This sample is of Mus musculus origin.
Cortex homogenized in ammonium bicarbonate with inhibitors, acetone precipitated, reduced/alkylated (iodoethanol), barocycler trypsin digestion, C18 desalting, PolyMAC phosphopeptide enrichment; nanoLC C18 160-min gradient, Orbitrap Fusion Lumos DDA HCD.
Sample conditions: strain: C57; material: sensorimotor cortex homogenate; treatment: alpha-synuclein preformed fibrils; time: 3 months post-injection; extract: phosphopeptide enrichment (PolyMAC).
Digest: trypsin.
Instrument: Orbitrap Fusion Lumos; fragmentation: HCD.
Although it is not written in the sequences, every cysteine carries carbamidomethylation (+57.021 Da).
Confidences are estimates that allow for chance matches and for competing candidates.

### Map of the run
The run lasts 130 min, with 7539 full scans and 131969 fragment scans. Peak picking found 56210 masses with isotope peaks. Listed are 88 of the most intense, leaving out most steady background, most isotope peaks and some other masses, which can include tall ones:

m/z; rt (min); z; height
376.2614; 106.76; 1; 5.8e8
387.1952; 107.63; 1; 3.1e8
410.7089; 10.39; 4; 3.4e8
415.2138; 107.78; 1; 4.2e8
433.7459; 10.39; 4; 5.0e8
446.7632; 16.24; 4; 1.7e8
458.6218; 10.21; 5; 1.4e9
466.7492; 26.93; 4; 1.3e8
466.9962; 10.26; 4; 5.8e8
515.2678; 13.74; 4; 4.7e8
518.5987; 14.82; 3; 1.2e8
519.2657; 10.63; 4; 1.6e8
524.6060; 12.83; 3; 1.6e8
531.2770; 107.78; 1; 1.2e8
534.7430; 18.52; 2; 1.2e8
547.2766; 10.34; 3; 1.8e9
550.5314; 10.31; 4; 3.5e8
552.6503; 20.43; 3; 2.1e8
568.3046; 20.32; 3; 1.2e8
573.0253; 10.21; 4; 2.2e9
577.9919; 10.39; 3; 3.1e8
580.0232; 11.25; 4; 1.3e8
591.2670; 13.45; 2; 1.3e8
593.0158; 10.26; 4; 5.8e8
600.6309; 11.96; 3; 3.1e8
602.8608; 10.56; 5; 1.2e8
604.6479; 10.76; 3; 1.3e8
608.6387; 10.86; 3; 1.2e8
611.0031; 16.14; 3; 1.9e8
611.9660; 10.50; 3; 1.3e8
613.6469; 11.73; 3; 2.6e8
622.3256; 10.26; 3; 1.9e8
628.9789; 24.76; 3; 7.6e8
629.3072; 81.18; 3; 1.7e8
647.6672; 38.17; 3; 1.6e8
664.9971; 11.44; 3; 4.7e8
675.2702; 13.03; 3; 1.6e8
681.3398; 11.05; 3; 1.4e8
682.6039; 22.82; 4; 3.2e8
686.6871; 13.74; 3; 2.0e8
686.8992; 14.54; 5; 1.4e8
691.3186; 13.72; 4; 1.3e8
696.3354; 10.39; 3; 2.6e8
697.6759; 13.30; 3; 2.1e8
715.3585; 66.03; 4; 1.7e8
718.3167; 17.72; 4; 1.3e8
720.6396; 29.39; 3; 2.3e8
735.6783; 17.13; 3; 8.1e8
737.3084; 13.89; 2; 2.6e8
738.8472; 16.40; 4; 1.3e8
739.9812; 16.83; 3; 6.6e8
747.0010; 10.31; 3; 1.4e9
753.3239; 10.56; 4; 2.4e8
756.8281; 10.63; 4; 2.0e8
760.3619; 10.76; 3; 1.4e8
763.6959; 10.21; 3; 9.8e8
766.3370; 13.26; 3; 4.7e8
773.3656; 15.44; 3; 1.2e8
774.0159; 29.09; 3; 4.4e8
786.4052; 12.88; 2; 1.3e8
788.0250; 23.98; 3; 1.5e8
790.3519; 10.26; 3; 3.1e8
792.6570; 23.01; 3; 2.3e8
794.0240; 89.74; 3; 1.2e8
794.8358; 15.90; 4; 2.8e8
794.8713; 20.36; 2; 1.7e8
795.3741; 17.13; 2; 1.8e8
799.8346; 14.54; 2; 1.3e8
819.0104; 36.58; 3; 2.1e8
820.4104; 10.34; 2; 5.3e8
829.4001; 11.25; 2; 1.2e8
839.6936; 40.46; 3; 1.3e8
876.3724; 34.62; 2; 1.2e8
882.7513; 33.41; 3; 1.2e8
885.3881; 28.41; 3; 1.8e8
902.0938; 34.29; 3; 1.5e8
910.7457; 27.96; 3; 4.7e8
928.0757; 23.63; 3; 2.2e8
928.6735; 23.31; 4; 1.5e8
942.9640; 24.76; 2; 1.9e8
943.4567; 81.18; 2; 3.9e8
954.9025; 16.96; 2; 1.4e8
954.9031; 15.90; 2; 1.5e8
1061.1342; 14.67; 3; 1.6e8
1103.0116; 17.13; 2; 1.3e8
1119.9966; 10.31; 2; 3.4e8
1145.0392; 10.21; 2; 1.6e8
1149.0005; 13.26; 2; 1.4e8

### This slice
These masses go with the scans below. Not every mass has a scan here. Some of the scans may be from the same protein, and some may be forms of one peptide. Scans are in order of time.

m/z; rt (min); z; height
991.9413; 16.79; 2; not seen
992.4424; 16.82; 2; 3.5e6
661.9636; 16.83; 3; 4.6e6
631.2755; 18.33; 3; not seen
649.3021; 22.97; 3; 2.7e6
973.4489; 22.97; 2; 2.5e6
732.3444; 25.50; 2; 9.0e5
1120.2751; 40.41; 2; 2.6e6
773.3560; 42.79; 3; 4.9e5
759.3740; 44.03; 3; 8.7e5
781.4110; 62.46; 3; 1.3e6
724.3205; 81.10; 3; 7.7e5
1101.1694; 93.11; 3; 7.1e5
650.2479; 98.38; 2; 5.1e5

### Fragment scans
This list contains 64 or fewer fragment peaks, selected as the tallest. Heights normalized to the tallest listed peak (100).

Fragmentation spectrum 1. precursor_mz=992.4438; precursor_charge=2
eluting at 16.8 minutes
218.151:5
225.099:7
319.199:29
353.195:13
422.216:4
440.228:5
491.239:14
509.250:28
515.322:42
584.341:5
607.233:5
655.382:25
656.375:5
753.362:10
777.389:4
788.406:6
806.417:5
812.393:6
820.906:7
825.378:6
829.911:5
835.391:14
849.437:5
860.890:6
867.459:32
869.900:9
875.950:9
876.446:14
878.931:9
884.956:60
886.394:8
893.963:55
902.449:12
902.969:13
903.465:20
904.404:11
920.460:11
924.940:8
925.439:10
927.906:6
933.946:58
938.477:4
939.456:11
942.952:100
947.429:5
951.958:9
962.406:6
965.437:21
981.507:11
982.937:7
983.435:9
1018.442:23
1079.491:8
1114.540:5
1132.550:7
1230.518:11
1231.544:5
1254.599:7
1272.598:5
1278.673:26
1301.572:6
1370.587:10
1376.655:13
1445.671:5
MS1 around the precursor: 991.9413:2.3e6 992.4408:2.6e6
Identified fragments: 942.952 = precursor-H3PO4(2+); 515.322 = y5; 867.459 = y9-H3PO4; 319.199 = y3; 509.250 = b5-H3PO4; 1278.673 = y13-H3PO4; 655.382 = y7-H3PO4; 1018.442 = b9; 965.437 = y9; 835.391 = y16-H3PO4(2+); 1376.655 = y13; 353.195 = b3; 981.507 = y10-H3PO4; 904.404 = b8; 1230.518 = b11; 920.460 = b9-H3PO4; 753.362 = y7; 1370.587 = b13-H3PO4; 869.900 = b17-H3PO4(2+); 983.435 = precursor-NH3(2+); 1079.491 = y10; 886.394 = b8-H2O; 1132.550 = b11-H3PO4; 225.099 = SH internal; 982.937 = precursor-H2O(2+); 927.906 = y17(2+); 1301.572 = b12; 584.341 = y6-H3PO4; 607.233 = b5; 218.151 = y2; 806.417 = b8-H3PO4; 1445.671 = y14-H3PO4; 440.228 = b4; 947.429 = y9-H2O; 422.216 = b4-H2O
Potential peptides:
* KSHSS[Phospho]PSLNPDAS[Phospho]PVTAK picked at isotope +1: 98%
Protein: PH and SEC7 domain-containing protein 3 (Psd3, Q2PFD7)

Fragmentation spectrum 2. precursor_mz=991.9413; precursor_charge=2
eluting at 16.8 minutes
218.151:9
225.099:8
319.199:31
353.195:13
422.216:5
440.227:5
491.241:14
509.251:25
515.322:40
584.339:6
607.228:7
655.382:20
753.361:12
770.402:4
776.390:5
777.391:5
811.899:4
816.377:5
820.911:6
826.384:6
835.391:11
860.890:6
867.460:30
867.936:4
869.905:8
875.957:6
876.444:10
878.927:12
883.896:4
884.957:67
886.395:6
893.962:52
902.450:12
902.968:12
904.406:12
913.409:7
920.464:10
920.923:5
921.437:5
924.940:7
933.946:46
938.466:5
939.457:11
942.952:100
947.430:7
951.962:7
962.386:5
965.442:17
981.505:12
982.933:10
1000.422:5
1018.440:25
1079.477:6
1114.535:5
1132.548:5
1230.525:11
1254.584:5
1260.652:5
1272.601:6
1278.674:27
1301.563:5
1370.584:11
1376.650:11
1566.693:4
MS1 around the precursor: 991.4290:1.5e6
Identified fragments: 942.952 = precursor-H3PO4(2+); 515.322 = y5; 319.199 = y3; 867.460 = y9-H3PO4; 1278.674 = y13-H3PO4; 509.251 = b5-H3PO4; 1018.440 = b9; 655.382 = y7-H3PO4; 965.442 = y9; 353.195 = b3; 904.406 = b8; 753.361 = y7; 981.505 = y10-H3PO4; 1370.584 = b13-H3PO4; 1376.650 = y13; 1230.525 = b11; 835.391 = y16-H3PO4(2+); 982.933 = precursor-H2O(2+); 920.464 = b9-H3PO4; 218.151 = y2; 869.905 = b17-H3PO4(2+); 225.099 = SH internal; 607.228 = b5; 947.430 = y9-H2O; 886.395 = b8-H2O; 1079.477 = y10; 584.339 = y6-H3PO4; 440.227 = b4; 422.216 = b4-H2O; 1132.548 = b11-H3PO4; 1000.422 = b9-H2O; 1301.563 = b12; 770.402 = y8-H3PO4; 1566.693 = b15-H3PO4
Potential peptides:
* KSHSS[Phospho]PSLNPDAS[Phospho]PVTAK: 98%
Protein: PH and SEC7 domain-containing protein 3 (Psd3, Q2PFD7)

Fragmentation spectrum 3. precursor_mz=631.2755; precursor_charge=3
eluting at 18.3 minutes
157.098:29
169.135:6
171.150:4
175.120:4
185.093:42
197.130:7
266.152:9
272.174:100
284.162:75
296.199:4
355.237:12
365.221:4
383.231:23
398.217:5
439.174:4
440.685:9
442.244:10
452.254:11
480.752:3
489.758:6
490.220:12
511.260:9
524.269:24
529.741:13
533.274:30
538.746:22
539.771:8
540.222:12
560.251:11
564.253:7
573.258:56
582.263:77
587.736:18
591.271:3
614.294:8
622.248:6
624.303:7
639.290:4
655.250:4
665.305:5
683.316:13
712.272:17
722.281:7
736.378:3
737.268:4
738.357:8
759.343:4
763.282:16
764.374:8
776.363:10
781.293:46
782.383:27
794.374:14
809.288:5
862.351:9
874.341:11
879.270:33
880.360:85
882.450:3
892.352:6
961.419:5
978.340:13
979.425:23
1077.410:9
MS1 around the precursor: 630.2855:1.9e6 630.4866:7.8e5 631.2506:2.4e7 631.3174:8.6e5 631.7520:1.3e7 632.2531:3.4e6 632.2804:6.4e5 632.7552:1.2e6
Identified fragments: none made
Potential peptides: unassigned

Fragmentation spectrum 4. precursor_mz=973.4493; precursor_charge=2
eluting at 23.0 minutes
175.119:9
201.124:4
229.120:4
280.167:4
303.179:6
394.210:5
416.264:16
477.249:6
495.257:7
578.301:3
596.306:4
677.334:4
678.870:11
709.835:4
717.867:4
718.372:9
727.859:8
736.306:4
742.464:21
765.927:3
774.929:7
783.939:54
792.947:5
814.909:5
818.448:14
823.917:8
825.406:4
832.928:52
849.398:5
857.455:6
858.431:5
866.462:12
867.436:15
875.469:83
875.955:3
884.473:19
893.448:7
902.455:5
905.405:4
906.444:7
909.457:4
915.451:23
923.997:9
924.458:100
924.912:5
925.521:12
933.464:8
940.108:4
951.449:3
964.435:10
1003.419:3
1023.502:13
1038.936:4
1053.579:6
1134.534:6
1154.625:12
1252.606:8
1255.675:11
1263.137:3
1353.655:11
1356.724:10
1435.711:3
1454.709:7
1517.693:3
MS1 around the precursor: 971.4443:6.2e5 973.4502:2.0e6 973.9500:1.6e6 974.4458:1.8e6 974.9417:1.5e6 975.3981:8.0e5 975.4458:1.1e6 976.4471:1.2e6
Identified fragments: 924.458 = precursor-H3PO4(2+); 783.939 = y15-H3PO4(2+); 832.928 = y15(2+); 742.464 = y6; 416.264 = y3; 867.436 = y16-H3PO4(2+); 1023.502 = y9; 1154.625 = y11-H3PO4; 925.521 = y9-H3PO4; 1353.655 = y12; 1255.675 = y12-H3PO4; 678.870 = y13-H3PO4(2+); 1356.724 = y13-H3PO4; 964.435 = precursor-H2O(2+); 175.119 = y1; 1252.606 = y11; 727.859 = y13(2+); 823.917 = y15-H2O(2+); 495.257 = b6-H3PO4; 1454.709 = y13; 1134.534 = y10-NH3; 303.179 = y2; 1053.579 = y10-H3PO4; 394.210 = b5-H3PO4; 825.406 = b9-H3PO4; 909.457 = y7; 677.334 = y12(2+); 596.306 = b7-H3PO4
Potential peptides:
* GGS[Phospho]PLTTTQGGS[Phospho]PTKLQR: 99%
Protein: Catenin delta-2 (Ctnnd2, O35927)

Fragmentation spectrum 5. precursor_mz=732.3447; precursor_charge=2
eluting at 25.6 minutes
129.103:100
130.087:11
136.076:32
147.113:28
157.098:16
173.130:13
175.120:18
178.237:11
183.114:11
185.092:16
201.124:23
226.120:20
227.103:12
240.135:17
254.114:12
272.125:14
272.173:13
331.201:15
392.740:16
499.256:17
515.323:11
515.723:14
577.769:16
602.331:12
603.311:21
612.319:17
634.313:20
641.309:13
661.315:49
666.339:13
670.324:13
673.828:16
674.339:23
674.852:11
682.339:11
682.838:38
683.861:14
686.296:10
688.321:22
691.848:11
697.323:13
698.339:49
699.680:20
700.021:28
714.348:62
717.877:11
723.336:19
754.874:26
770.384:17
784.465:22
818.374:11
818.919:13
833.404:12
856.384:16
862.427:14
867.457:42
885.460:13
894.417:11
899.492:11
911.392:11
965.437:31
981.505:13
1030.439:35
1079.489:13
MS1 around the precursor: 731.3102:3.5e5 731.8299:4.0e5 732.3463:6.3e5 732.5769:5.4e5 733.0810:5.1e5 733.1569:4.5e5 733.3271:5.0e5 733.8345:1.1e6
Relative to scan 2, this peptide measures about 519.19 Da lighter. The peaks in common include that scan's y5, y9 and y10. Moved by the same mass: scan 2's b9 to 499.256 (b5 here).
Identified fragments: 129.103 = y1-H2O; 867.457 = y9-H3PO4; 965.437 = y9; 147.113 = y1; 201.124 = y2-NH3; 723.336 = precursor-H2O(2+); 499.256 = b5; 185.092 = b2; 157.098 = a2; 272.125 = b3; 1079.489 = y10; 981.505 = y10-H3PO4; 254.114 = b3-H2O; 130.087 = y1-NH3; 515.323 = y5
Potential peptides:
* SPSLNPDAS[Phospho]PVTAK: 85%
Protein: PH and SEC7 domain-containing protein 3 (Psd3, Q2PFD7)

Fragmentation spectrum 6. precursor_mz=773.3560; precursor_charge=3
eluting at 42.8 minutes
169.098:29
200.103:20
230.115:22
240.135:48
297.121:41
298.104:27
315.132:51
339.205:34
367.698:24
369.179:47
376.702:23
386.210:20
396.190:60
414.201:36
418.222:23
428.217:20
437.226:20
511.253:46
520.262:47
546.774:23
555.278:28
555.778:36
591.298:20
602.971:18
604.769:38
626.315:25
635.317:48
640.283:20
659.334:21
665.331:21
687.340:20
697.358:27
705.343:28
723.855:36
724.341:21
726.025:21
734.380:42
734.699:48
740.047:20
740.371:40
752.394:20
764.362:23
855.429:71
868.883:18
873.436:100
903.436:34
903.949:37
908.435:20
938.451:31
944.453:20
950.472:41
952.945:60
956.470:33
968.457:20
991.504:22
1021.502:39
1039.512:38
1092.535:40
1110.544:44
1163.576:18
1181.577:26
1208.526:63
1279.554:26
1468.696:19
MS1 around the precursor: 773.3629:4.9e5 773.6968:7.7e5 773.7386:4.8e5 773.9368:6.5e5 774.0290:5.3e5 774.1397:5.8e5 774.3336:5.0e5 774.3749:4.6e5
Identified fragments: 511.253 = b5; 734.380 = b8-H2O; 950.472 = b10-H2O; 1021.502 = b11-H2O; 1039.512 = b11; 1279.554 = y11; 968.457 = b10; 640.283 = y11(2+); 752.394 = b8
Potential peptides:
* IDGPQGLASEACSWGPELSMGR: 60%
Protein: FERM and PDZ domain-containing protein 1 (Frmpd1, A2AKB4), if the peptide is right

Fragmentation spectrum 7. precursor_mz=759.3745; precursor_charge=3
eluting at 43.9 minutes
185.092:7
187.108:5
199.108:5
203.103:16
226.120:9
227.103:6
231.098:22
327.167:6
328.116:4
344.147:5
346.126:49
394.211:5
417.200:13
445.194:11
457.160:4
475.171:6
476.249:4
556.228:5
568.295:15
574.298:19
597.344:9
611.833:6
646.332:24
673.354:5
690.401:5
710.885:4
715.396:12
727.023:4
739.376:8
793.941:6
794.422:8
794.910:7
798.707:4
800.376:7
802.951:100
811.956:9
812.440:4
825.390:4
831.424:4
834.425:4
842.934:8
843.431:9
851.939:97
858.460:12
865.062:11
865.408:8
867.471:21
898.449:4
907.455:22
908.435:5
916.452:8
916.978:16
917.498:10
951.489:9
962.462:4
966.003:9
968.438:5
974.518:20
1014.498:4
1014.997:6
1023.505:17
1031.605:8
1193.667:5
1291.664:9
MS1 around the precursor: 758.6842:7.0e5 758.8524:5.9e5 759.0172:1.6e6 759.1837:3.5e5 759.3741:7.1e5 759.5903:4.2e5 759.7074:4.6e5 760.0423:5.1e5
Identified fragments: 802.951 = y15-H3PO4(2+); 851.939 = y15(2+); 346.126 = b3; 646.332 = y11(2+); 231.098 = b2; 907.455 = y16-H2O(2+); 867.471 = y16-H3PO4(2+); 974.518 = y18-H3PO4(2+); 574.298 = y5; 1023.505 = y18(2+); 203.103 = a2; 417.200 = a4; 445.194 = b4; 226.120 = PQ internal; 1291.664 = y11; 843.431 = y15-NH3(2+); 597.344 = y11-H3PO4(2+); 966.003 = y17(2+); 916.452 = y16(2+); 842.934 = y15-H2O(2+); 739.376 = y13(2+); 794.910 = y14-NH3(2+); 185.092 = PS internal; 227.103 = EP internal; 1014.997 = y18-NH3(2+); 199.108 = EP-CO internal; 187.108 = SV internal; 1193.667 = y11-H3PO4; 344.147 = EDV internal; 690.401 = y13-H3PO4(2+); 968.438 = y8; 556.228 = b5-H2O; 1014.498 = y18-H2O(2+); 328.116 = b3-H2O
Potential peptides:
* TEDVEPQSVPLLARS[Phospho]PSTNR: 90%
Protein: Receptor-type tyrosine-protein phosphatase alpha (Ptpra, P18052)

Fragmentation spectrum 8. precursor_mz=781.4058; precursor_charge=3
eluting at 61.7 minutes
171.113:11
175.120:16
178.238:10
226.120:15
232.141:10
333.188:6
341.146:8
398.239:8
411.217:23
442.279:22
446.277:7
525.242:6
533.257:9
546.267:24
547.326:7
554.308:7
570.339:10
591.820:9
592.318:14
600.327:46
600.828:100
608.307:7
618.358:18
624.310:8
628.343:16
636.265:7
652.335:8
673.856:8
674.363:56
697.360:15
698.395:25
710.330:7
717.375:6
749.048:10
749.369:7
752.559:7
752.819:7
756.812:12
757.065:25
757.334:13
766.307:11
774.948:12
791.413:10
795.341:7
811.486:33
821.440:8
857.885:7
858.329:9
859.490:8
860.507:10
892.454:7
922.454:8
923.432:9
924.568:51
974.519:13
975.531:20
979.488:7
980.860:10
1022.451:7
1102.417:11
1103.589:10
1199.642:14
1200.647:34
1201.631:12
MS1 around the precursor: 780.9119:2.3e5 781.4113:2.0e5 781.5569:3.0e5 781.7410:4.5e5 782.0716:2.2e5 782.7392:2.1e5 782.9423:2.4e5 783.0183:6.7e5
Identified fragments: 924.568 = y8; 811.486 = y7; 698.395 = y6; 442.279 = y4; 175.120 = y1; 697.360 = b7-H3PO4; 171.113 = b2; 232.141 = y2; 570.339 = y5; 922.454 = y16(2+); 624.310 = PGQQNV internal; 979.488 = b10-H3PO4; 525.242 = PGQQN internal
Potential peptides:
* VASIQS[Phospho]EPGQQNVLLQQPLGR: 65%
* VAS[Phospho]IQSEPGQQNVLLQQPLGR: 35%
Protein: Protein unc-80 homolog (Unc80, Q8BLN6)
Apparently also in the isolation window: VDFPQDQLATLTGR [z=2] - 333.188 = y3; 446.277 = y4; 547.326 = y5; 618.358 = y6; 1199.642 = y11

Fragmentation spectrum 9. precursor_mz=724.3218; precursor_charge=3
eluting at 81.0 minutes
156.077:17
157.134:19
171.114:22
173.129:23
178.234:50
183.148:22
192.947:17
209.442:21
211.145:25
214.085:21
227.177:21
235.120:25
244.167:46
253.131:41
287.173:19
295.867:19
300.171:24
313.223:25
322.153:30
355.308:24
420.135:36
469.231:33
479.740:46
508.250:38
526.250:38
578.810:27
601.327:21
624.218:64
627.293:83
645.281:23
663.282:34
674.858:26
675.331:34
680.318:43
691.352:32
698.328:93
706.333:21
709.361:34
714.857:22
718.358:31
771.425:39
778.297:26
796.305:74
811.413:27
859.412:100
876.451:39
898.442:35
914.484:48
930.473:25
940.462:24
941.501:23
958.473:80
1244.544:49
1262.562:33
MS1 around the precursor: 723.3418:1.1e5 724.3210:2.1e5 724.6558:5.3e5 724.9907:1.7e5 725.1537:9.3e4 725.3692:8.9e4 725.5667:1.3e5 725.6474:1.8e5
Identified fragments: 859.412 = b7; 698.328 = y7-H3PO4; 627.293 = y6-H3PO4; 958.473 = b8; 796.305 = y7; 624.218 = y5; 1244.544 = b11-H2O; 253.131 = y2; 526.250 = y5-H3PO4; 420.135 = y3; 898.442 = y9-H3PO4; 663.282 = b5; 1262.562 = b11; 322.153 = y3-H3PO4; 811.413 = y8-H3PO4; 778.297 = y7-H2O; 235.120 = y2-H2O; 930.473 = a8; 940.462 = b8-H2O; 300.171 = b2; 645.281 = b5-H2O; 156.077 = y1
Potential peptides:
* IWDM[Oxidation]TPVVGCSLATGFS[Phospho]PH: 99%
Protein: WD repeat and FYVE domain-containing protein 1 (Wdfy1, E9Q4P1)

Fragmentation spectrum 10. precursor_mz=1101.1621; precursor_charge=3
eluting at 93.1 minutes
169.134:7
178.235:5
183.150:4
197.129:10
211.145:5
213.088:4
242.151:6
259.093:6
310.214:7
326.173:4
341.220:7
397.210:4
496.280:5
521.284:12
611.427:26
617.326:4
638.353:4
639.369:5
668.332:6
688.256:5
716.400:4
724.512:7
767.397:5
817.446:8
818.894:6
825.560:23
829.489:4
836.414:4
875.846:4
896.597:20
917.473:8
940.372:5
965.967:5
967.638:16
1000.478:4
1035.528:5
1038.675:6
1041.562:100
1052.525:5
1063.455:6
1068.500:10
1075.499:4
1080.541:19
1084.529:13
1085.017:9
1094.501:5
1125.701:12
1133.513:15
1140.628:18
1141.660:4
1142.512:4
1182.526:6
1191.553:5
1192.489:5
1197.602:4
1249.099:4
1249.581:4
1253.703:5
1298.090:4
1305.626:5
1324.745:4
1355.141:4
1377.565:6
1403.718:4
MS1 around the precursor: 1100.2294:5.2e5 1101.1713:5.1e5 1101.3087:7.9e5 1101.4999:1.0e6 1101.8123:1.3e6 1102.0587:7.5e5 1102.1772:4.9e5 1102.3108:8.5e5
Identified fragments: 1041.562 = y9; 1140.628 = y10; 521.284 = y9(2+); 1068.500 = precursor-H3PO4(3+); 341.220 = b3; 310.214 = LVP internal; 242.151 = b2; 1377.565 = b13-H3PO4; 668.332 = PDIVNE internal; 1063.455 = y28(3+); 1192.489 = b10-H3PO4; 1253.703 = y11; 1191.553 = y22-NH3(2+); 326.173 = PDI internal; 829.489 = y7; 638.353 = b6-H3PO4; 617.326 = y5; 716.400 = y6; 1324.745 = y12
Potential peptides:
* LQVVS[Phospho]ES[Phospho]EEEGGADEEEALVPDIVNEVQK: 90%
Protein: U3 small nucleolar RNA-associated protein 14 homolog A (Utp14a, Q640M1)

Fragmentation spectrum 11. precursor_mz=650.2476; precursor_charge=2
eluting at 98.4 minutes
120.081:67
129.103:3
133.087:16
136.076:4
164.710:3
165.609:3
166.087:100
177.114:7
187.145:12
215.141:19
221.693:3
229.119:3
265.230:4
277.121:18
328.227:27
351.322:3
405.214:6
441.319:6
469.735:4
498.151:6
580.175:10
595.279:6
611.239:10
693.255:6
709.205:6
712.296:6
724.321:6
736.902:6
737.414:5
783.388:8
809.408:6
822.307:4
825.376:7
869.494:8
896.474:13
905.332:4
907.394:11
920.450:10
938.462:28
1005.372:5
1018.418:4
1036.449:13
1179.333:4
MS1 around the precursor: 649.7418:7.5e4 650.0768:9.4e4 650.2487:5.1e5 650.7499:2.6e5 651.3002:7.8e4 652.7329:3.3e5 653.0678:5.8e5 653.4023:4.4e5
Identified fragments: 166.087 = y1; 120.081 = Imm-F; 328.227 = b3; 215.141 = b2; 277.121 = y2-H2O; 187.145 = a2; 907.394 = b8-H3PO4; 1005.372 = b8
Potential peptides:
* TLLLS[Phospho]S[Phospho]DDEF: 90%
Protein: Transmembrane protein 184B (Tmem184b, Q8BG09)

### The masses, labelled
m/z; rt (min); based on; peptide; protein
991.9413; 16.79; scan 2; KSHSS[Phospho]PSLNPDAS[Phospho]PVTAK; Psd3
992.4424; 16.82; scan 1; KSHSS[Phospho]PSLNPDAS[Phospho]PVTAK picked at isotope +1; Psd3
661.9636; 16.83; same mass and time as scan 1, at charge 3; KSHSS[Phospho]PSLNPDAS[Phospho]PVTAK picked at isotope +1; Psd3
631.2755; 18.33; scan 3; unknown; -
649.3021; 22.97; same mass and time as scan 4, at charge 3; GGS[Phospho]PLTTTQGGS[Phospho]PTKLQR; Ctnnd2
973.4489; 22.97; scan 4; GGS[Phospho]PLTTTQGGS[Phospho]PTKLQR; Ctnnd2
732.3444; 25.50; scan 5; SPSLNPDAS[Phospho]PVTAK; Psd3
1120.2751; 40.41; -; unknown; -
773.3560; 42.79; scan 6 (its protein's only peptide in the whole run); IDGPQGLASEACSWGPELSMGR (uncertain); Frmpd1, if the peptide is right (rests on one peptide)
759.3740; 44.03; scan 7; TEDVEPQSVPLLARS[Phospho]PSTNR; Ptpra
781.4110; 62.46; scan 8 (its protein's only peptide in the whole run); VASIQS[Phospho]EPGQQNVLLQQPLGR (site uncertain); Unc80 (rests on one peptide)
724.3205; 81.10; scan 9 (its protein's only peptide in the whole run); IWDM[Oxidation]TPVVGCSLATGFS[Phospho]PH; Wdfy1 (rests on one peptide)
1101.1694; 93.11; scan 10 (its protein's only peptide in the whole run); LQVVS[Phospho]ES[Phospho]EEEGGADEEEALVPDIVNEVQK; Utp14a (rests on one peptide)
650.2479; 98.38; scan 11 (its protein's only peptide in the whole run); TLLLS[Phospho]S[Phospho]DDEF; Tmem184b (rests on one peptide)

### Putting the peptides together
- Scans 1, 2 and 5: 2 peptides of PH and SEC7 domain-containing protein 3 (Psd3, Q2PFD7). These scans cover residues 997-1014 of its 1037 residues.